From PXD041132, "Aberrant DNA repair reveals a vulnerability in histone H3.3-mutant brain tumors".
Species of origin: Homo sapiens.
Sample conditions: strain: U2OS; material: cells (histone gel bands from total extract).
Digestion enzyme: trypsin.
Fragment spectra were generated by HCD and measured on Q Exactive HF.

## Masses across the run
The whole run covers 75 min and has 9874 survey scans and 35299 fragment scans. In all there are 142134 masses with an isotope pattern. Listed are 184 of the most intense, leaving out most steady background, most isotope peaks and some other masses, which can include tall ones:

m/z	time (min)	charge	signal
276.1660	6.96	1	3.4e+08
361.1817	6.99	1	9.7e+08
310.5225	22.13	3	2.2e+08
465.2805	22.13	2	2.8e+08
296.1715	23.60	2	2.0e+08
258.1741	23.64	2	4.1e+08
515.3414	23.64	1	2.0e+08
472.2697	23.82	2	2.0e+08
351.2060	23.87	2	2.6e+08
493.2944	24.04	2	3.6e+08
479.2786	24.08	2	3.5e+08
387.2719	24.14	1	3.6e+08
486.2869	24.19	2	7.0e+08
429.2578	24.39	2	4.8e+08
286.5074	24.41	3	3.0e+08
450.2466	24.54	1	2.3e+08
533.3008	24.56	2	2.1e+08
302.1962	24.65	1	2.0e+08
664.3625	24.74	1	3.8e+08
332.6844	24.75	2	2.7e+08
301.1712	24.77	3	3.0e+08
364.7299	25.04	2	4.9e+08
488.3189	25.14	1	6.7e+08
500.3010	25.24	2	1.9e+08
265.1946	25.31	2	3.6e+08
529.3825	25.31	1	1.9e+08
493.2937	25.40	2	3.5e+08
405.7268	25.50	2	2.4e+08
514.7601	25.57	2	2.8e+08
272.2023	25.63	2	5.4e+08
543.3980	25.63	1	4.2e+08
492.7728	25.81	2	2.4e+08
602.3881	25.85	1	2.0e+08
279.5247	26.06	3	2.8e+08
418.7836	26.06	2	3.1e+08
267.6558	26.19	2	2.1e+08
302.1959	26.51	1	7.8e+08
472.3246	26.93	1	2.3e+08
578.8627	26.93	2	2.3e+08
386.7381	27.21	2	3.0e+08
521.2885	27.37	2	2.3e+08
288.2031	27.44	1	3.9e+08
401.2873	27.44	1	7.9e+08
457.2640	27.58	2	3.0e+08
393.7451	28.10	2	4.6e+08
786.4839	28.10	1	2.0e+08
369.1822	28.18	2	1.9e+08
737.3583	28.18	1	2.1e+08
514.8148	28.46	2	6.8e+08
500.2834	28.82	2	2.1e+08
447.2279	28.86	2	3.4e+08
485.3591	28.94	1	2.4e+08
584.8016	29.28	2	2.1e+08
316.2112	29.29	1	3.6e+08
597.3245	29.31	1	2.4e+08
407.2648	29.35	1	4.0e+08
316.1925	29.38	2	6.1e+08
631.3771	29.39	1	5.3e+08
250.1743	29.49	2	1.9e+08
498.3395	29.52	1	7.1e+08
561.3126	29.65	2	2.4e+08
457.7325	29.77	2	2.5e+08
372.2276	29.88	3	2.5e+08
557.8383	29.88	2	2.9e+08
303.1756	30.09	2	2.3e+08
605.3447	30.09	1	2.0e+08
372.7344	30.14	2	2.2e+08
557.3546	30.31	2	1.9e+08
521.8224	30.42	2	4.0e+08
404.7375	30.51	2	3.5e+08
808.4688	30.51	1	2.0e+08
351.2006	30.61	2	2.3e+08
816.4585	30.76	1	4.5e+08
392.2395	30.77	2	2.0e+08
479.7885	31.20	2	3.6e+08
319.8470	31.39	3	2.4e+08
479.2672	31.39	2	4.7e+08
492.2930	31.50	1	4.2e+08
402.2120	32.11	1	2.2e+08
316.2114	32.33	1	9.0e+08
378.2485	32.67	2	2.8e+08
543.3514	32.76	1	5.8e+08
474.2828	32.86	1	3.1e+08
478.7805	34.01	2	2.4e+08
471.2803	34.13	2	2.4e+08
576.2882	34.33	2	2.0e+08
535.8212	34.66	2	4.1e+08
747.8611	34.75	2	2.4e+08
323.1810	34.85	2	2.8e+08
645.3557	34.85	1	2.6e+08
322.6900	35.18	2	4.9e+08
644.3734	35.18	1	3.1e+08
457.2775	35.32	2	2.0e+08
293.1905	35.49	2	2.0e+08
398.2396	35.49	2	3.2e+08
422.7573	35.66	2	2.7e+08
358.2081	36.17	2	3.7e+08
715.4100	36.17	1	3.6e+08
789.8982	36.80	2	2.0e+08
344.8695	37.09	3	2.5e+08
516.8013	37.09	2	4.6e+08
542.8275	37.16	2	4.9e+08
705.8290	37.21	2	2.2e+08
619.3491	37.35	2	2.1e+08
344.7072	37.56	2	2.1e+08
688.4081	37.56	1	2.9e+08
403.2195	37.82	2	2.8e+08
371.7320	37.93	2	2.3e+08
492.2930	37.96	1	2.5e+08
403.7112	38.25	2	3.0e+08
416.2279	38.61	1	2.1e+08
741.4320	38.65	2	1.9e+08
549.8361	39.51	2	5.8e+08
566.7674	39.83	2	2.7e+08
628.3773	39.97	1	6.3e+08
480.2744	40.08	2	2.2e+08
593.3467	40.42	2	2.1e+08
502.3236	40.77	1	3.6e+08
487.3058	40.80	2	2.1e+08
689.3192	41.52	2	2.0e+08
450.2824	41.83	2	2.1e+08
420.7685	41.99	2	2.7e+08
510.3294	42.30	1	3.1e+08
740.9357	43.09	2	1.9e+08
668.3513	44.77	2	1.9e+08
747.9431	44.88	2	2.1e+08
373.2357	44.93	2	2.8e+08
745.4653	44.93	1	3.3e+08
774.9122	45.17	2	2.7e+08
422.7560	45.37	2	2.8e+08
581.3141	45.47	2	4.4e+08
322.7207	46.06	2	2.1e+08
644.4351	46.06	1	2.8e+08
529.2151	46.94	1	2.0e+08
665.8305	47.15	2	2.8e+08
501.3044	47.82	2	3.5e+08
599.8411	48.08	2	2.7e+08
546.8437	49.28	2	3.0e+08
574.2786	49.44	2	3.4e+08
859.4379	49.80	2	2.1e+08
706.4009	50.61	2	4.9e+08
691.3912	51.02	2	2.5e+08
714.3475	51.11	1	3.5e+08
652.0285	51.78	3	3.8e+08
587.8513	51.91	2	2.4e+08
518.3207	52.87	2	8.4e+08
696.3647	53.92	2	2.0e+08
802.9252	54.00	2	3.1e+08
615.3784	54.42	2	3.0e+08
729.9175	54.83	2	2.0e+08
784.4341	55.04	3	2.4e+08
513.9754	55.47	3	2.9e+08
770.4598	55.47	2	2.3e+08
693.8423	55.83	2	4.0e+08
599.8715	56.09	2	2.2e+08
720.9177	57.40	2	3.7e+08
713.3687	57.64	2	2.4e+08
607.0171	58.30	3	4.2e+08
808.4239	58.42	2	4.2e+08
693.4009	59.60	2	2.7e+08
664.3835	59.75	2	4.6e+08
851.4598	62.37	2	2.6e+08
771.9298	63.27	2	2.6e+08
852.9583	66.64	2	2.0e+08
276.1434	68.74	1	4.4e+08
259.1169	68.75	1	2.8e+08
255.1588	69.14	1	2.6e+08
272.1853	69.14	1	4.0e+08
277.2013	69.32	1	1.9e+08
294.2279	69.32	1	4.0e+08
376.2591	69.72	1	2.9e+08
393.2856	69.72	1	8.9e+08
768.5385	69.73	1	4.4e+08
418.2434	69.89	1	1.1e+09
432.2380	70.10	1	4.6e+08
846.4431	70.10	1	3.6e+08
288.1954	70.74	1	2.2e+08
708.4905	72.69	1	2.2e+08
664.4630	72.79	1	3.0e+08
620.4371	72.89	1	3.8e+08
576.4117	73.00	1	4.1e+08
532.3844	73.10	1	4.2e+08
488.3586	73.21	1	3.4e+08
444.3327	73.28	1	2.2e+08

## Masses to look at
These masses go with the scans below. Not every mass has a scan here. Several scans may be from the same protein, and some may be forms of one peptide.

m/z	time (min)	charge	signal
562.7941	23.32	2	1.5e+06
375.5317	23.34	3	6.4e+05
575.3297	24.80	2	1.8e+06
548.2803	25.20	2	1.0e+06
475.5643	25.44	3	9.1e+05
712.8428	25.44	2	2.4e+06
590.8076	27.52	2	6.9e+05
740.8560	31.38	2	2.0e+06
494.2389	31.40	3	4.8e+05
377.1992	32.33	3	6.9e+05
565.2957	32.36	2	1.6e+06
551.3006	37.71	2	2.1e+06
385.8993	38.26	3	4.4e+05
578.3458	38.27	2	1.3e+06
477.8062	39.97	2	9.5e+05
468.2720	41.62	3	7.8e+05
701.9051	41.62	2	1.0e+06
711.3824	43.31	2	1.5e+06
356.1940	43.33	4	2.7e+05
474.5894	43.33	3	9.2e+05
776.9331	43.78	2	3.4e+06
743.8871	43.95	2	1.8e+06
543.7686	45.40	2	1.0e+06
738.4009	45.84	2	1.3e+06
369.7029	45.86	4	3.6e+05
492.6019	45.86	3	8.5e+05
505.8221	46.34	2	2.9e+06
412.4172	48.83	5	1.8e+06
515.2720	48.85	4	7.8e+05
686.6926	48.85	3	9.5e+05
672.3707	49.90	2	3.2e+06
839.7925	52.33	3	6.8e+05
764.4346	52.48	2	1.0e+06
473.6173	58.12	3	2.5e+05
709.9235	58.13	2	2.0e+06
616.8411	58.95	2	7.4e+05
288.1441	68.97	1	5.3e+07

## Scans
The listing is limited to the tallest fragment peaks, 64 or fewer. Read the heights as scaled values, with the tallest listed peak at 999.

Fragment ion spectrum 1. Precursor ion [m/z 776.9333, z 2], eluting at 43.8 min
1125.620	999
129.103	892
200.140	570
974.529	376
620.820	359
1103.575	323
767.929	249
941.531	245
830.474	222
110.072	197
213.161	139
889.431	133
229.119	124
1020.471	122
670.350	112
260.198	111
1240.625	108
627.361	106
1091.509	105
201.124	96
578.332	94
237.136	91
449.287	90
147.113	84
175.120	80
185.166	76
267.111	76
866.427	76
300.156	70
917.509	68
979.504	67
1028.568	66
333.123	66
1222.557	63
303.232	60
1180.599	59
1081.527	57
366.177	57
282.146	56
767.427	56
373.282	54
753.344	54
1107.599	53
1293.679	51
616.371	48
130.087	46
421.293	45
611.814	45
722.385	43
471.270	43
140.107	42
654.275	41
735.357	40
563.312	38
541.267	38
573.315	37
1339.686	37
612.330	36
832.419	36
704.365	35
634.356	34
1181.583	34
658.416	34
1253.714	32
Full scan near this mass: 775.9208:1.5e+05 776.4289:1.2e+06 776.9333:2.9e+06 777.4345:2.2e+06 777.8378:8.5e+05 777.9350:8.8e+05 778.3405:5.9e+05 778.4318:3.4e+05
Best candidate: EVAKPSPGEGEVLLK (99%)
Source protein: Quinone oxidoreductase PIG3 (TP53I3, Q53FA7)
Annotated peaks: 129.103 -> y1-18, 130.087 -> y1-17, 147.113 -> y1, 201.124 -> a2, 229.119 -> b2, 260.198 -> y2, 282.146 -> b3-18, 300.156 -> b3, 373.282 -> y3, 471.270 -> y9(2+), 541.267 -> b11(2+), 563.312 -> y11(2+), 627.361 -> y12(2+), 658.416 -> y6, 767.929 -> precursor-18(2+), 941.531 -> y9, 1028.568 -> y10, 1081.527 -> b11, 1107.599 -> y11-18, 1125.620 -> y11, 1180.599 -> b12, 1253.714 -> y12, 1293.679 -> b13

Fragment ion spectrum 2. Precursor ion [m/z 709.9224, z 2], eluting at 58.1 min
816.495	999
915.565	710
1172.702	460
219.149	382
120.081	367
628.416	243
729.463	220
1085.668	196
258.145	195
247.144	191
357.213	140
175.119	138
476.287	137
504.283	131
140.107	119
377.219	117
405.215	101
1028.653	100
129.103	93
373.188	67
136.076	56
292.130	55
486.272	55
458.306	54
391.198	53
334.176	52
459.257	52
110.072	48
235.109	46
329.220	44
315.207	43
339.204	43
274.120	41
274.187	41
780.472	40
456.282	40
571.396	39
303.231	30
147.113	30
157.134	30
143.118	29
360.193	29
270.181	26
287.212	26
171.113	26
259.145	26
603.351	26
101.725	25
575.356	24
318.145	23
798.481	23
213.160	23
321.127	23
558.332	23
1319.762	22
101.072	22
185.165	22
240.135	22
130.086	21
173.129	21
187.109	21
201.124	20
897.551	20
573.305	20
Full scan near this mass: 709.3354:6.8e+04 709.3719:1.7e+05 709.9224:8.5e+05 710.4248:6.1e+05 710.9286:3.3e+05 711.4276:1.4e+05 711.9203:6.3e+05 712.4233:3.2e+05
Best candidate: VFSGLVSTGLK(+56.03)VR (90%)
Source protein: Elongation factor 2 (EEF2, P13639)
Annotated peaks: 120.081 -> immonium F, 143.118 -> int GL-28, 171.113 -> int GL, 175.119 -> y1, 185.165 -> int LV-28, 187.109 -> int VS, 213.160 -> int LV, 219.149 -> a2, 235.109 -> int FS, 240.135 -> int SGL-18, 247.144 -> b2, 258.145 -> int SGL, 270.181 -> int GLV, 274.120 -> int FSG-18, 274.187 -> y2, 292.130 -> int FSG, 334.176 -> b3, 357.213 -> int SGLV, 373.188 -> b4-18, 391.198 -> b4, 405.215 -> int FSGL, 456.282 -> int TGLK(+56.03), 458.306 -> y3, 476.287 -> a5, 486.272 -> b5-18, 504.283 -> b5, 571.396 -> y4, 575.356 -> a6, 603.351 -> b6, 628.416 -> y5, 729.463 -> y6, 798.481 -> y7-18, 816.495 -> y7, 897.551 -> y8-18, 915.565 -> y8, 1028.653 -> y9, 1085.668 -> y10, 1172.702 -> y11, 1319.762 -> y12

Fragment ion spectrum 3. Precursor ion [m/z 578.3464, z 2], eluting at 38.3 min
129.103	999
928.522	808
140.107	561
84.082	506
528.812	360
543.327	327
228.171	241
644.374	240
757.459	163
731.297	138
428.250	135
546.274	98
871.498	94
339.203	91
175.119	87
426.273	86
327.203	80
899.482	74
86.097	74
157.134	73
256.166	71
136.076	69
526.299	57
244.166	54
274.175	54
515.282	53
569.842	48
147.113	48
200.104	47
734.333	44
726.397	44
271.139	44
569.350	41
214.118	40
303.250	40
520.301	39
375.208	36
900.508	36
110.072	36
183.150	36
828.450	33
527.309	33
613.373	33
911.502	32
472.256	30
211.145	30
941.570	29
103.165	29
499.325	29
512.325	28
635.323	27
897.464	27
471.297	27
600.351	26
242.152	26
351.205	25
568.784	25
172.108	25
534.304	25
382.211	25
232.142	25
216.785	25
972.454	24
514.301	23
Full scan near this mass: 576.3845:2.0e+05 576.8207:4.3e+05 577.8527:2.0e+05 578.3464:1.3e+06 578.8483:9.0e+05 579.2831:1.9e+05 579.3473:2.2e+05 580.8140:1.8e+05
Best candidate: VKGNLTPLTGR (99%)
Source protein: Surfeit locus protein 6 (SURF6, O75683)
Annotated peaks: 84.082 -> immonium K-17, 86.097 -> immonium L/I, 175.119 -> y1, 211.145 -> b2-17, 228.171 -> b2, 232.142 -> y2, 382.211 -> b4-17, 512.325 -> b5, 520.301 -> y10-17(2+), 526.299 -> y5-17, 528.812 -> y10(2+), 543.327 -> y5, 613.373 -> b6, 644.374 -> y6, 757.459 -> y7, 871.498 -> y8, 911.502 -> y9-17, 928.522 -> y9

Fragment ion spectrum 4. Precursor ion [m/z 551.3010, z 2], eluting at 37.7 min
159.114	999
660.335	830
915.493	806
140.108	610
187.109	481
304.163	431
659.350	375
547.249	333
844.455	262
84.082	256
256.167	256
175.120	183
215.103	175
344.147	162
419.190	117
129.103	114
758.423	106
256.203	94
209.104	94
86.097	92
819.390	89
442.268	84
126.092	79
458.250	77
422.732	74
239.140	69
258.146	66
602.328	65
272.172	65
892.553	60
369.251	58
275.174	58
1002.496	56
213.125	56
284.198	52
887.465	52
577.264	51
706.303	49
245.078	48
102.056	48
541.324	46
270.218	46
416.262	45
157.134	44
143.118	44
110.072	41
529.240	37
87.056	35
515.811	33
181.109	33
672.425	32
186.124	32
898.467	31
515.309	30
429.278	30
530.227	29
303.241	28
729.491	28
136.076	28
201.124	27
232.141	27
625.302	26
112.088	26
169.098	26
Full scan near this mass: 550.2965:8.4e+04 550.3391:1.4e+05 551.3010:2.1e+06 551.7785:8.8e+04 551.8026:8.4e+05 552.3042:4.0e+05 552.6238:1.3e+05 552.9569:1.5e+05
Best candidate: SVAK(+56.03)LQDER (90%)
Source protein: Proteasome subunit alpha type-7 (PSMA7, O14818) (or a close relative)
Annotated peaks: 86.097 -> immonium L/I, 102.056 -> immonium E, 112.088 -> immonium R-17, 159.114 -> a2, 169.098 -> b2-18, 175.120 -> y1, 187.109 -> b2, 213.125 -> b4-17(2+), 245.078 -> int DE, 256.167 -> int AK(+56.03), 258.146 -> b3, 304.163 -> y2, 369.251 -> int AK(+56.03)L, 419.190 -> y3, 422.732 -> y6(2+), 442.268 -> b4, 458.250 -> y7(2+), 529.240 -> y4-18, 530.227 -> y4-17, 547.249 -> y4, 660.335 -> y5, 844.455 -> y6, 898.467 -> y7-17, 915.493 -> y7

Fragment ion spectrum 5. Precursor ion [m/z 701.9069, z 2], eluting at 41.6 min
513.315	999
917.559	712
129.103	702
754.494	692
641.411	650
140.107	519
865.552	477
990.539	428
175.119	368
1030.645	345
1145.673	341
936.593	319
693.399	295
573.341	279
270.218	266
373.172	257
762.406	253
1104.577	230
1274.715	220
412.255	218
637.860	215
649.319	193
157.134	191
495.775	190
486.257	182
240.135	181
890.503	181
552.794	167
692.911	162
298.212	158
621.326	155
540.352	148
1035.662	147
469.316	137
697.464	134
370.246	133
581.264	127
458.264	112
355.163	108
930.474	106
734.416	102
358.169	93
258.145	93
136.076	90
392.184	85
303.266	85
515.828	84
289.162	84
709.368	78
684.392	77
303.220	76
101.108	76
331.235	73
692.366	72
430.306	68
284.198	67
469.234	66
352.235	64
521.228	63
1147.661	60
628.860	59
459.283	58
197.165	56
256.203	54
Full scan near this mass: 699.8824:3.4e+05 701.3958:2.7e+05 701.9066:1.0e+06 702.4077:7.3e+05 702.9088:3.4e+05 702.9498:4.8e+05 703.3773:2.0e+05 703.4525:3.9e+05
Best candidate: KEDLYLKPIQR (99%)
Source protein: Elongation factor 2 (EEF2, P13639)
Annotated peaks: 101.108 -> a1, 136.076 -> immonium Y, 175.119 -> y1, 240.135 -> b2-18, 258.145 -> b2, 355.163 -> b3-18, 373.172 -> b3, 392.184 -> int DLY, 458.264 -> a4, 459.283 -> y7(2+), 469.234 -> b4-17, 486.257 -> b4, 513.315 -> y4, 515.828 -> y8(2+), 521.228 -> int EDLY, 573.341 -> y9(2+), 621.326 -> a5, 628.860 -> y10-18(2+), 637.860 -> y10(2+), 641.411 -> y5, 649.319 -> b5, 693.399 -> precursor-17(2+), 754.494 -> y6, 762.406 -> b6, 890.503 -> b7, 917.559 -> y7, 1030.645 -> y8, 1145.673 -> y9, 1274.715 -> y10

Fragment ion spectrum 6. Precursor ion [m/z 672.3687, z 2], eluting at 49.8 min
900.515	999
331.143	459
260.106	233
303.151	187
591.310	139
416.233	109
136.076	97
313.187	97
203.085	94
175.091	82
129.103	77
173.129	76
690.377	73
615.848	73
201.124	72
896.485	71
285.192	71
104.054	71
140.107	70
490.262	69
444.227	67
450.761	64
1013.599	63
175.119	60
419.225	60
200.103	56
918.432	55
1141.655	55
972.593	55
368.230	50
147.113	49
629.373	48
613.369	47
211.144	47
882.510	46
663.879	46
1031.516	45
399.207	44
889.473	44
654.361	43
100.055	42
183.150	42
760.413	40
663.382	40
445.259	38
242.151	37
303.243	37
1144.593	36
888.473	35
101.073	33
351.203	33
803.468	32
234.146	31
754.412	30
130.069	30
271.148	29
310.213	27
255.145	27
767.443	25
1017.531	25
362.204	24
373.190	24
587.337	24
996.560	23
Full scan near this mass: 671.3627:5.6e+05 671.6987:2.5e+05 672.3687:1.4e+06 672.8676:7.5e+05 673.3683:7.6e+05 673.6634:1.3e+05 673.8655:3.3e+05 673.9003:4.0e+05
Best candidate: MAGAIPLVTAGSQK (99%)
Source protein: Quinone oxidoreductase PIG3 (TP53I3, Q53FA7)
Annotated peaks: 104.054 -> immonium M, 129.103 -> y1-18, 147.113 -> y1, 173.129 -> int VT-28, 175.091 -> a2, 183.150 -> int IP-28, 200.103 -> int AGA, 201.124 -> int VT, 203.085 -> b2, 211.144 -> int IP, 242.151 -> int GAI, 260.106 -> b3, 303.151 -> a4, 310.213 -> int PLV, 313.187 -> int AGAI, 331.143 -> b4, 362.204 -> y3, 416.233 -> a5, 419.225 -> y4, 444.227 -> b5, 450.761 -> y9(2+), 490.262 -> y5, 591.310 -> y6, 654.361 -> b7, 690.377 -> y7, 803.468 -> y8, 882.510 -> y9-18, 900.515 -> y9, 1013.599 -> y10, 1141.655 -> y12

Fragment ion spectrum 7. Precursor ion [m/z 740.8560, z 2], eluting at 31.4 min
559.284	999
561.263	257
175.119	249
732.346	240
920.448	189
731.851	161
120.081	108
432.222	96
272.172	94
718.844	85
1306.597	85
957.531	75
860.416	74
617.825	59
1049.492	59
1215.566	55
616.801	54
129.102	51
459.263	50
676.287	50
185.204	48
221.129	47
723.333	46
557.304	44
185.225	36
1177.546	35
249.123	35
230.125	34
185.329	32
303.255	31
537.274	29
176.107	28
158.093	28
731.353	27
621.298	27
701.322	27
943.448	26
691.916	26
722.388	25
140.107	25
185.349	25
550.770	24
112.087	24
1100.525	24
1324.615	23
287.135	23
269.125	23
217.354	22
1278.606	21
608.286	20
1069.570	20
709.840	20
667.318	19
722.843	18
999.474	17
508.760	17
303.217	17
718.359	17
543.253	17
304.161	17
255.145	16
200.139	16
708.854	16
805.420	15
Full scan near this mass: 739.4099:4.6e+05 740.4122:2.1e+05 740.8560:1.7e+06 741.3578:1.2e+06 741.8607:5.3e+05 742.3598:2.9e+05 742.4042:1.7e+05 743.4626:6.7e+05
Best candidate: FTDTRK(+56.03)DEQER (90%)
Source protein: Elongation factor 2 (EEF2, P13639)
Annotated peaks: 112.087 -> immonium R-17, 120.081 -> immonium F, 158.093 -> y1-17, 175.119 -> y1, 221.129 -> a2, 249.123 -> b2, 287.135 -> y2-17, 304.161 -> y2, 432.222 -> y3, 508.760 -> y7(2+), 543.253 -> y4-18, 550.770 -> y8-17(2+), 557.304 -> int DTRK(+56.03), 559.284 -> y8(2+), 561.263 -> y4, 608.286 -> y9-17(2+), 616.801 -> y9(2+), 621.298 -> b5, 667.318 -> y10(2+), 676.287 -> y5, 731.851 -> precursor-18(2+), 732.346 -> precursor-17(2+), 805.420 -> b6, 860.416 -> y6, 920.448 -> b7, 999.474 -> y7-17, 1049.492 -> b8, 1100.525 -> y8-17, 1177.546 -> b9, 1215.566 -> y9-17, 1306.597 -> b10

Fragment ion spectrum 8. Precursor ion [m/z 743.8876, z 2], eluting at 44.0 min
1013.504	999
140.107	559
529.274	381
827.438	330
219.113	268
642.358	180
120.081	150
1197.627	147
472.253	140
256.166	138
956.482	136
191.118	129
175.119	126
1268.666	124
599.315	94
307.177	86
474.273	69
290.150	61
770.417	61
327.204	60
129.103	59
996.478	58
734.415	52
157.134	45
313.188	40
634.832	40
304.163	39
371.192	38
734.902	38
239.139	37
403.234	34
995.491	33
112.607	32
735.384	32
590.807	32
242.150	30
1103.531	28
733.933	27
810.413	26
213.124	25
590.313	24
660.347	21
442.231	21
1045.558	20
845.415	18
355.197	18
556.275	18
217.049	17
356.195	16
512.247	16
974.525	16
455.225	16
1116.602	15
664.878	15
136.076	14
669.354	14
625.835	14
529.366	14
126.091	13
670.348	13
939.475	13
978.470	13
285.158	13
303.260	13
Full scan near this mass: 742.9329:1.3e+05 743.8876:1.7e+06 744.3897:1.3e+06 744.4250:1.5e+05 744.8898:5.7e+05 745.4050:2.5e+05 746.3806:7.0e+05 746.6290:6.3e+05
Best candidate: FAAK(+56.03)GEGQLGPAER (90%)
Source protein: Elongation factor 2 (EEF2, P13639)
Annotated peaks: 120.081 -> immonium F, 175.119 -> y1, 191.118 -> a2, 219.113 -> b2, 242.150 -> int K(+56.03)G, 256.166 -> int AK(+56.03), 290.150 -> b3, 304.163 -> y2, 313.188 -> int AK(+56.03)G, 327.204 -> int AAK(+56.03), 356.195 -> int GQLG, 371.192 -> int K(+56.03)GE, 442.231 -> int AK(+56.03)GE, 455.225 -> y4-17, 472.253 -> y4, 474.273 -> b4, 512.247 -> y5-17, 529.274 -> y5, 590.313 -> y11-18(2+), 590.807 -> y11-17(2+), 599.315 -> y11(2+), 625.835 -> y12-18(2+), 634.832 -> y12(2+), 642.358 -> y6, 670.348 -> y13(2+), 770.417 -> y7, 810.413 -> y8-17, 827.438 -> y8, 845.415 -> b8, 956.482 -> y9, 995.491 -> y10-18, 996.478 -> y10-17, 1013.504 -> y10, 1197.627 -> y11, 1268.666 -> y12

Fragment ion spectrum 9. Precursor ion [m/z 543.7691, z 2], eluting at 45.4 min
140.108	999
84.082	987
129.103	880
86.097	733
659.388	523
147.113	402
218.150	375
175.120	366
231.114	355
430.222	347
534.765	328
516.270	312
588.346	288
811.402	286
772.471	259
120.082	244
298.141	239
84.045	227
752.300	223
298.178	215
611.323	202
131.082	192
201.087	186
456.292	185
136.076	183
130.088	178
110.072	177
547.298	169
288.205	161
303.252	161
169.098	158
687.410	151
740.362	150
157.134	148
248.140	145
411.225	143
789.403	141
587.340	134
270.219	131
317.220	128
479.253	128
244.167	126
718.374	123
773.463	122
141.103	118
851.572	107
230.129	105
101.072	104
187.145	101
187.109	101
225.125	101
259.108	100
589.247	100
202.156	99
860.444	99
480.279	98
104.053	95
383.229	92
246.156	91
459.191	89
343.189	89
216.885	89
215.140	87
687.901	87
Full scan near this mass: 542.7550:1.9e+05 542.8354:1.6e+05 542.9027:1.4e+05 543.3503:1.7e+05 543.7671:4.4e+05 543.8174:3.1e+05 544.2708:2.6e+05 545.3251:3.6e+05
Best candidate: QFAEMYVAK (99%)
Source protein: Elongation factor 2 (EEF2, P13639)
Annotated peaks: 84.045 -> immonium E-18, 84.082 -> immonium K-17, 101.072 -> a1, 104.053 -> immonium M, 120.082 -> immonium F, 129.103 -> y1-18, 130.088 -> y1-17, 136.076 -> immonium Y, 147.113 -> y1, 218.150 -> y2, 248.140 -> a2, 259.108 -> b2-17, 317.220 -> y3, 459.191 -> b4-17, 480.279 -> y4, 534.765 -> precursor-18(2+), 589.247 -> b5-18, 611.323 -> y5, 740.362 -> y6, 752.300 -> b6-18, 811.402 -> y7

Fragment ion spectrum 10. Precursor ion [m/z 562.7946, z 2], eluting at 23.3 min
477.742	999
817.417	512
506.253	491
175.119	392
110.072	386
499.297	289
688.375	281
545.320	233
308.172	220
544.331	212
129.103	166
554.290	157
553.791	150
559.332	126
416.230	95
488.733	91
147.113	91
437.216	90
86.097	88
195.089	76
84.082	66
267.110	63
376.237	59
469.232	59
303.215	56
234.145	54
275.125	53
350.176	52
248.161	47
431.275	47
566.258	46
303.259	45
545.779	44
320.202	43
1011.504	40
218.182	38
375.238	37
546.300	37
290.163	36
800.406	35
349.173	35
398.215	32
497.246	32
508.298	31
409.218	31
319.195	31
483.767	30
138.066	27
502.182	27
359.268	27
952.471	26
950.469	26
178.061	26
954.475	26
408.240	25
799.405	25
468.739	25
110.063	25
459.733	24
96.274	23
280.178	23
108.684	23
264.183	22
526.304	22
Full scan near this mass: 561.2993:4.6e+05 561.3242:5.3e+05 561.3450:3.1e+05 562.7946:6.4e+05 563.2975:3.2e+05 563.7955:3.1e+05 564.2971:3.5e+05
Best candidate: LGHEEQQKR (99%)
Source protein: Reticulocalbin-2 (RCN2, Q14257)
Annotated peaks: 84.082 -> immonium K-17, 86.097 -> immonium L/I, 110.072 -> immonium H, 175.119 -> y1, 195.089 -> int GH, 267.110 -> int HE, 280.178 -> a3, 290.163 -> b3-18, 303.215 -> y2, 308.172 -> b3, 409.218 -> y6(2+), 431.275 -> y3, 437.216 -> b4, 468.739 -> y7-18(2+), 469.232 -> y7-17(2+), 477.742 -> y7(2+), 497.246 -> y8-18(2+), 506.253 -> y8(2+), 553.791 -> precursor-18(2+), 554.290 -> precursor-18(2+)+i, 559.332 -> y4, 566.258 -> b5, 688.375 -> y5, 799.405 -> y6-18, 817.417 -> y6, 950.469 -> b8, 954.475 -> y7, 1011.504 -> y8

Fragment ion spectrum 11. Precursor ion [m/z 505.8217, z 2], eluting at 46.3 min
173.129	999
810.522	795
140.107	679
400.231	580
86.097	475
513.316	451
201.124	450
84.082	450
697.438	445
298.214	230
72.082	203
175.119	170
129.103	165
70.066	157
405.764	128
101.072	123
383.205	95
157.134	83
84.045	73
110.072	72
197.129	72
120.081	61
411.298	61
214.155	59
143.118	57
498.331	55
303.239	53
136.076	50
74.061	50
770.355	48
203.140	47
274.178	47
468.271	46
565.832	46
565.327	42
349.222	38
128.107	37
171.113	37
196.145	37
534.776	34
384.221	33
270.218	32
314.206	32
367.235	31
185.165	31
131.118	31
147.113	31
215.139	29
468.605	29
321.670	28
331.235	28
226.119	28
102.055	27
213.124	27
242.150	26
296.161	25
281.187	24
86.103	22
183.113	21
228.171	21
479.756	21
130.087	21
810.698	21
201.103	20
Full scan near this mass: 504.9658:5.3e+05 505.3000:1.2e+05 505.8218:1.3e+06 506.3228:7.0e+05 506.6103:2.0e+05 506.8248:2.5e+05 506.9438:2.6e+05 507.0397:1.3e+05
Best candidate: TVLK(+56.03)IPQR (90%)
Source protein: Mitochondrial inner membrane protein OXA1L (OXA1L, Q15070)
Annotated peaks: 70.066 -> immonium P, 72.082 -> immonium V, 74.061 -> a1, 84.045 -> immonium Q-17, 86.097 -> immonium L/I, 101.072 -> immonium Q, 173.129 -> a2, 175.119 -> y1, 183.113 -> b2-18, 201.124 -> b2, 226.119 -> int PQ, 270.218 -> int LK(+56.03)-28, 298.214 -> int LK(+56.03), 314.206 -> b3, 349.222 -> y5(2+), 383.205 -> y3-17, 400.231 -> y3, 405.764 -> y6(2+), 411.298 -> int LK(+56.03)I, 498.331 -> b4, 513.316 -> y4, 697.438 -> y5, 810.522 -> y6

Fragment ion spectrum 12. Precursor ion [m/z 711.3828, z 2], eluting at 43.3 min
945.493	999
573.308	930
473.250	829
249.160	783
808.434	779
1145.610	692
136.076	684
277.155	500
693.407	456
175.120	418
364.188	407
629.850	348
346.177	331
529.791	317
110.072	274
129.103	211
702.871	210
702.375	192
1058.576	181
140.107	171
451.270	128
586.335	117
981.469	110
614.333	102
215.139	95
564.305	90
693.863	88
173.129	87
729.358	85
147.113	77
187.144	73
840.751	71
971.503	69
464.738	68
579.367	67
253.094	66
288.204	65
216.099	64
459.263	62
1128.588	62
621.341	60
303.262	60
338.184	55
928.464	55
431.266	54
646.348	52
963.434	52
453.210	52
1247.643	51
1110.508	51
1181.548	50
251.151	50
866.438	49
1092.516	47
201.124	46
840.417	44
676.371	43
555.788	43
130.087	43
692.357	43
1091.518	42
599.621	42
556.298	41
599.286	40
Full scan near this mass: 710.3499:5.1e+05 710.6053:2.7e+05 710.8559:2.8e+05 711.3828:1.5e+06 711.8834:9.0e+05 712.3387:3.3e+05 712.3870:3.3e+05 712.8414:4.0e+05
Best candidate: YLSLHDNKYIR (99%)
Source protein: WD repeat-containing protein 82 (WDR82, Q6UXN9)
Annotated peaks: 110.072 -> immonium H, 136.076 -> immonium Y, 173.129 -> int LS-28, 175.120 -> y1, 201.124 -> int LS, 249.160 -> a2, 251.151 -> int LH, 253.094 -> int HD, 277.155 -> b2, 288.204 -> y2, 338.184 -> int SLH, 346.177 -> b3-18, 364.188 -> b3, 451.270 -> y3, 453.210 -> int SLHD, 459.263 -> b4-18, 464.738 -> y7-17(2+), 473.250 -> y7(2+), 529.791 -> y8(2+), 564.305 -> y9-18(2+), 573.308 -> y9(2+), 579.367 -> y4, 586.335 -> a5, 614.333 -> b5, 621.341 -> y10-17(2+), 629.850 -> y10(2+), 693.407 -> y5, 702.375 -> precursor-18(2+), 702.871 -> precursor-17(2+), 729.358 -> b6, 808.434 -> y6, 928.464 -> y7-17, 945.493 -> y7, 971.503 -> b8, 1058.576 -> y8, 1128.588 -> y9-17, 1145.610 -> y9, 1247.643 -> b10
Likely interfering peptide: ELAEDGYSGVEVR (2+), giving 866.438 -> y8, 981.469 -> y9, 1110.508 -> y10, 1181.548 -> y11

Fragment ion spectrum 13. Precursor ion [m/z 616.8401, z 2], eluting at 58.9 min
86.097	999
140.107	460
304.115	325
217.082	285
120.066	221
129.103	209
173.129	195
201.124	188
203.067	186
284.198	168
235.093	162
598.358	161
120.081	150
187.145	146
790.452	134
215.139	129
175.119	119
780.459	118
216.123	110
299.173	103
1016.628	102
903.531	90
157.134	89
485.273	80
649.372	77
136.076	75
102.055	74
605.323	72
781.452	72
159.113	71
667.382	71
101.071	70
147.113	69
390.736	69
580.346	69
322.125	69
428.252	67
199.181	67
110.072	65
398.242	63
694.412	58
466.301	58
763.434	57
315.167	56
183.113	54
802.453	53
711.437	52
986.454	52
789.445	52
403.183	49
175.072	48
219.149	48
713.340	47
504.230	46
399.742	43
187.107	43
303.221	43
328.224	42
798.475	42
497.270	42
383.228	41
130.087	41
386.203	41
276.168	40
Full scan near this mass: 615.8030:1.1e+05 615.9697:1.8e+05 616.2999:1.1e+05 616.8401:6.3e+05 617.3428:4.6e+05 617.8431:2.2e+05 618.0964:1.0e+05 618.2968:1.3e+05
Best candidate: VK(+56.03)NSLLSLSDT (90%)
Source protein: Eukaryotic translation initiation factor 3 subunit M (EIF3M, Q7L2H7)
Annotated peaks: 86.097 -> immonium L/I, 102.055 -> y1-18, 120.066 -> y1, 173.129 -> int SL-28, 175.072 -> int SD-28, 183.113 -> int SL-18, 201.124 -> int SL, 203.067 -> int SD, 217.082 -> y2-18, 235.093 -> y2, 284.198 -> b2, 299.173 -> int K(+56.03)N, 304.115 -> y3-18, 315.167 -> int NSL, 322.125 -> y3, 386.203 -> int K(+56.03)NS, 390.736 -> b7-18(2+), 398.242 -> b3, 399.742 -> b7(2+), 403.183 -> int SLSD, 428.252 -> int NSLL, 485.273 -> b4, 504.230 -> y5-18, 580.346 -> b5-18, 598.358 -> b5, 694.412 -> b6-17, 711.437 -> b6, 780.459 -> b7-18, 781.452 -> b7-17, 798.475 -> b7

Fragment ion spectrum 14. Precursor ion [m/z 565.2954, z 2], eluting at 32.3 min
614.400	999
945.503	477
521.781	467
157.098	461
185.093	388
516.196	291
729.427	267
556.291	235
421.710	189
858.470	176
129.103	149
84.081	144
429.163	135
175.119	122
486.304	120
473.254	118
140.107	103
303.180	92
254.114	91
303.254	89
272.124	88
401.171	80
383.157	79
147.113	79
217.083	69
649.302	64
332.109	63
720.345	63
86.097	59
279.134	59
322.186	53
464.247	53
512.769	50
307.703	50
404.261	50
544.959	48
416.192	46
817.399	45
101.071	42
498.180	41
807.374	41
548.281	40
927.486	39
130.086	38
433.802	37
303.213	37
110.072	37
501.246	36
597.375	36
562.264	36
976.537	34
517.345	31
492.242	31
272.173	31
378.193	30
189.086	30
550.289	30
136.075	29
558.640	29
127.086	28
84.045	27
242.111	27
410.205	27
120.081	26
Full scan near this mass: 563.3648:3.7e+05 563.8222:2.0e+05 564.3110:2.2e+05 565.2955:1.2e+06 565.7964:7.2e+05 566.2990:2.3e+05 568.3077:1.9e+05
Best candidate: SPSEDPLTRK (99%)
Source protein: Melanoma-associated antigen B2 (MAGEB2, O15479)
Annotated peaks: 84.045 -> immonium E-18, 84.081 -> immonium K-17, 86.097 -> immonium L/I, 129.103 -> y1-18, 130.086 -> y1-17, 147.113 -> y1, 157.098 -> a2, 185.093 -> b2, 189.086 -> int SE-28, 217.083 -> int SE, 254.114 -> b3-18, 272.124 -> b3, 303.213 -> y2, 307.703 -> y5(2+), 332.109 -> int SED, 383.157 -> b4-18, 401.171 -> b4, 404.261 -> y3, 429.163 -> int PSED, 464.247 -> y8-18(2+), 473.254 -> y8(2+), 492.242 -> b9(2+), 498.180 -> b5-18, 516.196 -> b5, 517.345 -> y4, 521.781 -> y9(2+), 556.291 -> precursor-18(2+), 597.375 -> y5-17, 614.400 -> y5, 729.427 -> y6, 858.470 -> y7, 927.486 -> y8-18, 945.503 -> y8

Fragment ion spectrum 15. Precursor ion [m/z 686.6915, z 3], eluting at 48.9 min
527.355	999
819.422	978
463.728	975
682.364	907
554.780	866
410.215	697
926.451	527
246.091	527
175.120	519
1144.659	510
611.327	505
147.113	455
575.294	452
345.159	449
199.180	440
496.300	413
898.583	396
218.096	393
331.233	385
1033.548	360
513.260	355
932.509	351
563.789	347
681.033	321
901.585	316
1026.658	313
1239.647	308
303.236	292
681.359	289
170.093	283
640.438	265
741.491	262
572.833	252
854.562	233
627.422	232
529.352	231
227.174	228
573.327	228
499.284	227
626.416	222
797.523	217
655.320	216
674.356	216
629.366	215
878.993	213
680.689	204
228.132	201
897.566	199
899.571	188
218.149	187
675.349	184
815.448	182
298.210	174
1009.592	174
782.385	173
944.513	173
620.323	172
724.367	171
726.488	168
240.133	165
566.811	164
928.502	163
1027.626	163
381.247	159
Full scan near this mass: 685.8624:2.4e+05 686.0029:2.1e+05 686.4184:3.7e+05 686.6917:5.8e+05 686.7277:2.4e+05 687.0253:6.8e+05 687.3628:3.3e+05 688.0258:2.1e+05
Best candidate: GVRFDVHDVTLHADAIHR (99%)
Source protein: Elongation factor 2 (EEF2, P13639)
Annotated peaks: 175.120 -> y1, 410.215 -> y7(2+), 463.728 -> b8(2+), 496.300 -> y4, 513.260 -> b9(2+), 554.780 -> b10-18(2+), 563.789 -> b10(2+), 566.811 -> y10(2+), 575.294 -> b5, 611.327 -> y5, 620.323 -> b11(2+), 674.356 -> b6, 680.689 -> precursor-18(3+), 682.364 -> y6, 724.367 -> b13(2+), 819.422 -> y7, 926.451 -> b8, 932.509 -> y8, 1033.548 -> y9, 1239.647 -> b11

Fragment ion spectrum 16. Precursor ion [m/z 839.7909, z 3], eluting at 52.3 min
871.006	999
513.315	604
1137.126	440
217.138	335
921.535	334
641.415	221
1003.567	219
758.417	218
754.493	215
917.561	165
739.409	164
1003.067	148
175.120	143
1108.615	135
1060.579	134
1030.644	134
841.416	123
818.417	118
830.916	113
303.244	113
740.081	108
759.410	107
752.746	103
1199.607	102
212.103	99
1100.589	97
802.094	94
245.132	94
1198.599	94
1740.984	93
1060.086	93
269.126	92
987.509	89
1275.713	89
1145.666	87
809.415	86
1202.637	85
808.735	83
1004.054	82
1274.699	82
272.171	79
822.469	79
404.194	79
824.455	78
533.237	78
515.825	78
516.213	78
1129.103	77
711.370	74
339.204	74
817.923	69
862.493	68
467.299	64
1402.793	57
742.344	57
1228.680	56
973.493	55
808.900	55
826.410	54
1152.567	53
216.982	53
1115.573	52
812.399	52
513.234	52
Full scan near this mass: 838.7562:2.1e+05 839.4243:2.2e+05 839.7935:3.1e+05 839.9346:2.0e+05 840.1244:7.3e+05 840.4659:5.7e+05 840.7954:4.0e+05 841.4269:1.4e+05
Relative to scan 5, this peptide measures about 1114.55 Da heavier. The peaks in common include scan 5's y4, y5, y6, y7, y8, y8(2+), y9 and y10.
Best candidate: IMGPNYTPGK(+56.03)KEDLYLKPIQR (80%); IMGPNYTPGKK(+56.03)EDLYLKPIQR (10%)
Same sequence; the site is what is uncertain.
Source protein: Elongation factor 2 (EEF2, P13639)
Annotated peaks (top candidate): 175.120 -> y1, 212.103 -> int PN, 217.138 -> a2, 245.132 -> b2, 269.126 -> int GPN, 339.204 -> int PGK(+56.03), 467.299 -> int PGK(+56.03)K, 513.315 -> y4, 515.825 -> y8(2+), 641.415 -> y5, 711.370 -> int PGK(+56.03)KED, 739.409 -> y18(3+), 754.493 -> y6, 758.417 -> y19(3+), 802.094 -> y20(3+), 822.469 -> y13(2+), 862.493 -> y14-17(2+), 871.006 -> y14(2+), 917.561 -> y7, 921.535 -> y15(2+), 1003.067 -> y16(2+), 1003.567 -> y16(2+)+i, 1030.644 -> y8, 1060.086 -> y17(2+), 1060.579 -> y17(2+)+i, 1108.615 -> y18(2+), 1115.573 -> b10, 1137.126 -> y19(2+), 1145.666 -> y9, 1202.637 -> y20(2+), 1274.699 -> y10, 1275.713 -> y10+i, 1402.793 -> y11, 1740.984 -> y14

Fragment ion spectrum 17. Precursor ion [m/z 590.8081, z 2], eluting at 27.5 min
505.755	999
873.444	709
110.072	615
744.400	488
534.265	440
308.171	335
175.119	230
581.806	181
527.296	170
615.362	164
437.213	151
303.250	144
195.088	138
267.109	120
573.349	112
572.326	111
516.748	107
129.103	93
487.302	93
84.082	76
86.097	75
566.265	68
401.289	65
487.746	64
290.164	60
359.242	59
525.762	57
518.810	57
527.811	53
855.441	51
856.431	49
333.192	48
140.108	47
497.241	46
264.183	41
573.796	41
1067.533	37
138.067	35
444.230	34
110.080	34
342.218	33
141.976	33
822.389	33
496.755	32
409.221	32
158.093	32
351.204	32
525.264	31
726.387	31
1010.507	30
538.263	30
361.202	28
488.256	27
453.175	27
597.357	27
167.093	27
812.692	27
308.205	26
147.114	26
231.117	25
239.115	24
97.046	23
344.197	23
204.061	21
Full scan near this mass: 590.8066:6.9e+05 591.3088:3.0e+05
Relative to scan 10, the neutral mass is about 56.03 Da heavier. Recurring here: that scan's b3, b4, b5 and y1. Moved by the same mass: that scan's y2 to 359.242, y3 to 487.302, y4 to 615.362, y5 to 744.400, y6 to 873.444.
Best candidate: LGHEEQQK(+56.03)R (90%)
Source protein: Reticulocalbin-2 (RCN2, Q14257)
Annotated peaks: 86.097 -> immonium L/I, 110.072 -> immonium H, 158.093 -> y1-17, 167.093 -> int GH-28, 175.119 -> y1, 195.088 -> int GH, 239.115 -> int HE-28, 267.109 -> int HE, 290.164 -> b3-18, 308.171 -> b3, 342.218 -> y2-17, 359.242 -> y2, 409.221 -> a4, 437.213 -> b4, 453.175 -> int GHEE, 487.302 -> y3, 496.755 -> y7-18(2+), 497.241 -> y7-17(2+), 505.755 -> y7(2+), 525.264 -> y8-18(2+), 534.265 -> y8(2+), 538.263 -> a5, 566.265 -> b5, 581.806 -> precursor-18(2+), 615.362 -> y4, 726.387 -> y5-18, 744.400 -> y5, 822.389 -> b7, 855.441 -> y6-18, 856.431 -> y6-17, 873.444 -> y6, 1010.507 -> y7, 1067.533 -> y8

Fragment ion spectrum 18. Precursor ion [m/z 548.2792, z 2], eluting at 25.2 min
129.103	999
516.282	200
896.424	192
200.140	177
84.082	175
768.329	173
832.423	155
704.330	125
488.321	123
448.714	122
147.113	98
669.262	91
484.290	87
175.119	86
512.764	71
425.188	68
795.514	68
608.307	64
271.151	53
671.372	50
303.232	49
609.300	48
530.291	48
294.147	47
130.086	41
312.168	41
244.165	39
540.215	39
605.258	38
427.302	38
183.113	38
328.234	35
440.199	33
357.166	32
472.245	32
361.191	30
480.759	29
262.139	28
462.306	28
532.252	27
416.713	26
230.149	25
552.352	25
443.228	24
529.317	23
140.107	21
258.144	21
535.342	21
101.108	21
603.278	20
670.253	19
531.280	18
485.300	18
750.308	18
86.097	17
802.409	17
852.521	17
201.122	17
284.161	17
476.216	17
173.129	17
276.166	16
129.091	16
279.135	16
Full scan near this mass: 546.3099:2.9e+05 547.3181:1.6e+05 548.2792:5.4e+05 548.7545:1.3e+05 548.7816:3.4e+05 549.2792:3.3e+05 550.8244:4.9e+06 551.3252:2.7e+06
Best candidate: AKKVEDMM(+15.99)K (98%)
Source protein: Elongation factor 2 (EEF2, P13639)
Annotated peaks: 84.082 -> immonium K-17, 101.108 -> immonium K, 129.103 -> y1-18, 130.086 -> y1-17, 147.113 -> y1, 183.113 -> b2-17, 200.140 -> b2, 230.149 -> y2-64, 294.147 -> y2, 328.234 -> b3, 361.191 -> y3-64, 416.713 -> y7-64(2+), 425.188 -> y3, 427.302 -> b4, 440.199 -> y7-17(2+), 448.714 -> y7(2+), 476.216 -> y4-64, 480.759 -> y8-64(2+), 512.764 -> y8(2+), 516.282 -> precursor-64(2+), 540.215 -> y4, 605.258 -> y5-64, 669.262 -> y5, 671.372 -> b6, 704.330 -> y6-64, 750.308 -> y6-18, 768.329 -> y6, 802.409 -> b7, 832.423 -> y7-64, 896.424 -> y7

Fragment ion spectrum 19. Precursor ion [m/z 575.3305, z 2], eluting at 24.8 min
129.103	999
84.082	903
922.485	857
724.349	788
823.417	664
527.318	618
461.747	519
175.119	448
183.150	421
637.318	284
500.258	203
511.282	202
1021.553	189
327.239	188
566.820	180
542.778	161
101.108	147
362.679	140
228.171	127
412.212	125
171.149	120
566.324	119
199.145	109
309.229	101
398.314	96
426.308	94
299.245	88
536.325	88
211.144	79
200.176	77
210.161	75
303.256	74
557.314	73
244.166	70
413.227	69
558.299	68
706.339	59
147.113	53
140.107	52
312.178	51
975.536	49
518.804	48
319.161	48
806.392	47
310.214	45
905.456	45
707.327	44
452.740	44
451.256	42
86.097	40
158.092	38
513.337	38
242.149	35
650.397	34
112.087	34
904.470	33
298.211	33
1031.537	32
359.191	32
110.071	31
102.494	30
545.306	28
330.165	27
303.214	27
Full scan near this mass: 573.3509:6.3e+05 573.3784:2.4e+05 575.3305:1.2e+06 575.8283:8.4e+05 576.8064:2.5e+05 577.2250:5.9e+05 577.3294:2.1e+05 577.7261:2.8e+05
Best candidate: KVVVSHSTHR (99%)
Source protein: Eukaryotic translation initiation factor 3 subunit M (EIF3M, Q7L2H7)
Annotated peaks: 84.082 -> immonium K-17, 101.108 -> a1, 110.071 -> immonium H, 112.087 -> immonium R-17, 158.092 -> y1-17, 171.149 -> int VV-28, 175.119 -> y1, 199.145 -> int VV, 200.176 -> a2, 210.161 -> b2-18, 211.144 -> b2-17, 228.171 -> b2, 298.211 -> int VVV, 299.245 -> a3, 309.229 -> b3-18, 310.214 -> b3-17, 312.178 -> y2, 319.161 -> y5(2+), 327.239 -> b3, 362.679 -> y6(2+), 398.314 -> a4, 412.212 -> y7(2+), 413.227 -> y3, 426.308 -> b4, 452.740 -> y8-18(2+), 461.747 -> y8(2+), 500.258 -> y4, 511.282 -> y9(2+), 513.337 -> b5, 566.324 -> precursor-18(2+), 566.820 -> precursor-17(2+), 637.318 -> y5, 650.397 -> b6, 706.339 -> y6-18, 707.327 -> y6-17, 724.349 -> y6, 806.392 -> y7-17, 823.417 -> y7, 904.470 -> y8-18, 905.456 -> y8-17, 922.485 -> y8, 975.536 -> b9, 1021.553 -> y9

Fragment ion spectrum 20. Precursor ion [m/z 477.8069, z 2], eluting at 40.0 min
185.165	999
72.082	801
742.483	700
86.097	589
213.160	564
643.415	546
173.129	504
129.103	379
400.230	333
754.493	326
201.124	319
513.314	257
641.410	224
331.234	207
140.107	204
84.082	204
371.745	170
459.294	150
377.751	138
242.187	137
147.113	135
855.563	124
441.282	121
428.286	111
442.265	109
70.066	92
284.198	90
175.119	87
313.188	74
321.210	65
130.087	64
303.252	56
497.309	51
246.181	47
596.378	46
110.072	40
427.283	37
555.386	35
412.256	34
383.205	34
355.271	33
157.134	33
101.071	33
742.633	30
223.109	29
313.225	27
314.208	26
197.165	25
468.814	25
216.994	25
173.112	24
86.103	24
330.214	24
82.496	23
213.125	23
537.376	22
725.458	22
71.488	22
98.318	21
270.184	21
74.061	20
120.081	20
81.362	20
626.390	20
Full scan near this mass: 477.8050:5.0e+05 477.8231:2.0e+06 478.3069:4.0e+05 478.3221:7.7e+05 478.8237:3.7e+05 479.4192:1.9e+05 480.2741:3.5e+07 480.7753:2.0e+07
Against scan 11, the neutral mass is about 56.03 Da lighter. Shared peaks include scan 11's b2, b3, y1, y3 and y4. Shifted by that mass, divided by the ion's charge: scan 11's y5 to 641.410, y5(2+) to 321.210, y6 to 754.493, y6(2+) to 377.751.
Best candidate: TVLKIPQR (99%)
Source protein: Mitochondrial inner membrane protein OXA1L (OXA1L, Q15070)
Annotated peaks: 70.066 -> immonium P, 72.082 -> immonium V, 74.061 -> a1, 84.082 -> immonium K-17, 86.097 -> immonium L/I, 101.071 -> immonium Q, 173.129 -> a2, 175.119 -> y1, 201.124 -> b2, 314.208 -> b3, 321.210 -> y5(2+), 355.271 -> int LKI, 377.751 -> y6(2+), 383.205 -> y3-17, 400.230 -> y3, 427.283 -> y7(2+), 513.314 -> y4, 537.376 -> b5-18, 555.386 -> b5, 641.410 -> y5, 754.493 -> y6

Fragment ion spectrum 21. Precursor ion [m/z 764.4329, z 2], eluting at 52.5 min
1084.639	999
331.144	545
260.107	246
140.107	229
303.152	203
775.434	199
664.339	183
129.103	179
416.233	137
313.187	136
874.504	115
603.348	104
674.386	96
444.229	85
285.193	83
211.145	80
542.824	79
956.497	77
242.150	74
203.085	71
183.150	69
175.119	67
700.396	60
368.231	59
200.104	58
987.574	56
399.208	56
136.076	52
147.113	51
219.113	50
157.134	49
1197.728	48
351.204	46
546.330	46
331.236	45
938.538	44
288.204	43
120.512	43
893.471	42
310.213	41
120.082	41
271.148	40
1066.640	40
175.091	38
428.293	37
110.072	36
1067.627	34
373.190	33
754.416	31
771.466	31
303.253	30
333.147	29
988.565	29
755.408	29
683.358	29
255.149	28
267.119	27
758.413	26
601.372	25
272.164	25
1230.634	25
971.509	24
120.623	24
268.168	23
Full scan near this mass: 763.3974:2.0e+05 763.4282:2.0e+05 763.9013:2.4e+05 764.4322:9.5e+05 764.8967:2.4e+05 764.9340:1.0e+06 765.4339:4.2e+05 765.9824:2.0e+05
Relative to scan 6, this peptide measures about 184.13 Da heavier. The peaks in common include that scan's b2, b3, b4, b5 and y1. Moved by the same mass: scan 6's y3 to 546.330 (y4 here), y4 to 603.348 (y5 here), y5 to 674.386 (y6 here), y6 to 775.434 (y7 here), y7 to 874.504 (y8 here).
Best candidate: MAGAIPLVTAGSQK(+56.03)K (90%)
Source protein: Quinone oxidoreductase PIG3 (TP53I3, Q53FA7)
Annotated peaks: 129.103 -> y1-18, 147.113 -> y1, 175.091 -> a2, 183.150 -> int IP-28, 200.104 -> int AGA, 203.085 -> b2, 211.145 -> int IP, 242.150 -> int GAI, 260.107 -> b3, 272.164 -> int VTA, 285.193 -> int QK(+56.03)-28, 303.152 -> a4, 310.213 -> int PLV, 313.187 -> int QK(+56.03), 331.144 -> b4, 331.236 -> y2, 416.233 -> a5, 444.229 -> b5, 542.824 -> y10(2+), 546.330 -> y4, 603.348 -> y5, 674.386 -> y6, 758.413 -> y7-17, 775.434 -> y7, 874.504 -> y8, 1084.639 -> y10, 1197.728 -> y11

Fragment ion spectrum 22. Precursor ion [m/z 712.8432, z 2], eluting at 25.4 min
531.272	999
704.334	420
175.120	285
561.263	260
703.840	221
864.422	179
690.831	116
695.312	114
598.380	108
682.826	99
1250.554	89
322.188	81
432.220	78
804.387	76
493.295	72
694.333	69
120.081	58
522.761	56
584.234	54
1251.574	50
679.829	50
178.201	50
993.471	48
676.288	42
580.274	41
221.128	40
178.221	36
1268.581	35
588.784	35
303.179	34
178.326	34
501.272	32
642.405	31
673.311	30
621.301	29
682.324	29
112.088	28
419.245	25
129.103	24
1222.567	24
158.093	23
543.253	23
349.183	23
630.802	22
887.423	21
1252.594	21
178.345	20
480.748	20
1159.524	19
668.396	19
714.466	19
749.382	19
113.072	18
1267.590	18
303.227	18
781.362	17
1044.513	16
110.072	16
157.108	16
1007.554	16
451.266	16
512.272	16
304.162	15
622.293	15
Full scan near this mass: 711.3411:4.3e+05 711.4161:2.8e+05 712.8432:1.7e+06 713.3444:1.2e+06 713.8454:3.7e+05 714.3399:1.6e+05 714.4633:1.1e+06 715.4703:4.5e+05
Compared with scan 7, the neutral mass is about 56.03 Da lighter. Shared peaks include scan 7's b5, y1, y2, y3, y4 and y5. Shifted by that mass, divided by the ion's charge: that scan's b7 to 864.422, b8 to 993.471, b10 to 1250.554, y6 to 804.387, y7(2+) to 480.748.
Best candidate: FTDTRKDEQER (99%)
Source protein: Elongation factor 2 (EEF2, P13639)
Annotated peaks: 112.088 -> immonium R-17, 120.081 -> immonium F, 157.108 -> y1-18, 158.093 -> y1-17, 175.120 -> y1, 221.128 -> a2, 304.162 -> y2, 432.220 -> y3, 480.748 -> y7(2+), 522.761 -> y8-17(2+), 531.272 -> y8(2+), 543.253 -> y4-18, 561.263 -> y4, 580.274 -> y9-17(2+), 588.784 -> y9(2+), 621.301 -> b5, 630.802 -> y10-17(2+), 676.288 -> y5, 703.840 -> precursor-18(2+), 704.334 -> precursor-17(2+), 804.387 -> y6, 864.422 -> b7, 993.471 -> b8, 1044.513 -> y8-17, 1159.524 -> y9-17, 1222.567 -> a10, 1250.554 -> b10

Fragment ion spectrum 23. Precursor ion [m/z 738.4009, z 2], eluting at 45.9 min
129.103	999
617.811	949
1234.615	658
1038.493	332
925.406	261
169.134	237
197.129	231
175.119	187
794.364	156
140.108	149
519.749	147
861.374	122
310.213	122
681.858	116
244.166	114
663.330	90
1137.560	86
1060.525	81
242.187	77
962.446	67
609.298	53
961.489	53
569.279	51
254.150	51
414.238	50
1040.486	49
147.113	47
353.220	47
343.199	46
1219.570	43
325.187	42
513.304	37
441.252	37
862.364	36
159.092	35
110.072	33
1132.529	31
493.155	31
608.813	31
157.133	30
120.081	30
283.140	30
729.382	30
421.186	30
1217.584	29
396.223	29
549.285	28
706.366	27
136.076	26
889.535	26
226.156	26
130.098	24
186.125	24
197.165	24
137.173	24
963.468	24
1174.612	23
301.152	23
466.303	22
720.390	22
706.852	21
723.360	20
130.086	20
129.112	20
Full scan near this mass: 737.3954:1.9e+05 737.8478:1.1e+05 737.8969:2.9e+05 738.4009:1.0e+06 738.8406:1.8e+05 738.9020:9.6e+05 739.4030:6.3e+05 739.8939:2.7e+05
Best candidate: IKPVLMMNKMDR (99%)
Source protein: Elongation factor 2 (EEF2, P13639)
Annotated peaks: 129.112 -> immonium R, 169.134 -> int PV-28, 175.119 -> y1, 197.129 -> int PV, 226.156 -> int KP, 242.187 -> b2, 310.213 -> int PVL, 421.186 -> y3, 441.252 -> int PVLM, 519.749 -> y8(2+), 549.285 -> y4, 569.279 -> y9(2+), 609.298 -> y10-17(2+), 617.811 -> y10(2+), 663.330 -> y5, 681.858 -> y11(2+), 794.364 -> y6, 925.406 -> y7, 1038.493 -> y8, 1137.560 -> y9, 1217.584 -> y10-17, 1234.615 -> y10

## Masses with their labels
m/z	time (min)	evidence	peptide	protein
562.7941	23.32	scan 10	LGHEEQQKR	RCN2
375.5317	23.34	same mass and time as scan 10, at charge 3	LGHEEQQKR	RCN2
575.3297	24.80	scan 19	KVVVSHSTHR	EIF3M
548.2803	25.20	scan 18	AKKVEDMM(+15.99)K	EEF2
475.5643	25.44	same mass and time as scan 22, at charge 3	FTDTRKDEQER	EEF2
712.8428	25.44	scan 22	FTDTRKDEQER	EEF2
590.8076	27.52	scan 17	LGHEEQQK(+56.03)R	RCN2
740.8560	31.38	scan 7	FTDTRK(+56.03)DEQER	EEF2
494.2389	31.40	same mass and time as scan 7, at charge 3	FTDTRK(+56.03)DEQER	EEF2
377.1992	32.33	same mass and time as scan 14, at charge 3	SPSEDPLTRK	MAGEB2
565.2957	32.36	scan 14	SPSEDPLTRK	MAGEB2
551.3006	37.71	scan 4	SVAK(+56.03)LQDER	PSMA7 (or a close relative)
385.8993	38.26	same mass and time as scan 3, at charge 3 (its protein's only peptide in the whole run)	VKGNLTPLTGR	SURF6 (rests on one peptide)
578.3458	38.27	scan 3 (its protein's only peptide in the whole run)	VKGNLTPLTGR	SURF6 (rests on one peptide)
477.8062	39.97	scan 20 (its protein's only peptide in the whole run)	TVLKIPQR	OXA1L (rests on one peptide)
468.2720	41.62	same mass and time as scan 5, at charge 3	KEDLYLKPIQR	EEF2
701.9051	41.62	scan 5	KEDLYLKPIQR	EEF2
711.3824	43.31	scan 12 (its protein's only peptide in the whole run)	YLSLHDNKYIR	WDR82 (rests on one peptide)
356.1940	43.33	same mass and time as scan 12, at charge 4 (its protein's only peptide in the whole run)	YLSLHDNKYIR	WDR82 (rests on one peptide)
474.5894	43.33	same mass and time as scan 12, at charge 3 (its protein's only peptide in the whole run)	YLSLHDNKYIR	WDR82 (rests on one peptide)
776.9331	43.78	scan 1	EVAKPSPGEGEVLLK	TP53I3
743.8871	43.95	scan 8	FAAK(+56.03)GEGQLGPAER	EEF2
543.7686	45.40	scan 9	QFAEMYVAK	EEF2
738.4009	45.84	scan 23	IKPVLMMNKMDR	EEF2
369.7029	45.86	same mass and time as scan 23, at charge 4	IKPVLMMNKMDR	EEF2
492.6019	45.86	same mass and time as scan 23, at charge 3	IKPVLMMNKMDR	EEF2
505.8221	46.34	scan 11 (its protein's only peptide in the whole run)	TVLK(+56.03)IPQR	OXA1L (rests on one peptide)
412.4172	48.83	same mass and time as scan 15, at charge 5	GVRFDVHDVTLHADAIHR	EEF2
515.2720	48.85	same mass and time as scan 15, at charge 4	GVRFDVHDVTLHADAIHR	EEF2
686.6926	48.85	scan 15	GVRFDVHDVTLHADAIHR	EEF2
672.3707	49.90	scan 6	MAGAIPLVTAGSQK	TP53I3
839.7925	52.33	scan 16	IMGPNYTPGK(+56.03)KEDLYLKPIQR (site uncertain)	EEF2
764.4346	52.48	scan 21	MAGAIPLVTAGSQK(+56.03)K	TP53I3
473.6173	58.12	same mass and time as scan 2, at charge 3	VFSGLVSTGLK(+56.03)VR	EEF2
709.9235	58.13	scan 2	VFSGLVSTGLK(+56.03)VR	EEF2
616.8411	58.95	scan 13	VK(+56.03)NSLLSLSDT	EIF3M
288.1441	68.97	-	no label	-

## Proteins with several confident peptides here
- Scans 1, 6 and 21: 3 peptides of Quinone oxidoreductase PIG3 (TP53I3, Q53FA7). These scans cover residues 19-33 and 163-177 of its 332 residues.
- Scans 2, 5, 7, 8, 9, 15, 16, 18, 22 and 23: 9 peptides of Elongation factor 2 (EEF2, P13639). These scans cover residues 56-66, 151-162, 227-258, 416-449 and 699-716 of its 858 residues.
- Scans 13 and 19: 2 peptides of Eukaryotic translation initiation factor 3 subunit M (EIF3M, Q7L2H7). These scans cover residues 331-340 and 364-374 of its 374 residues.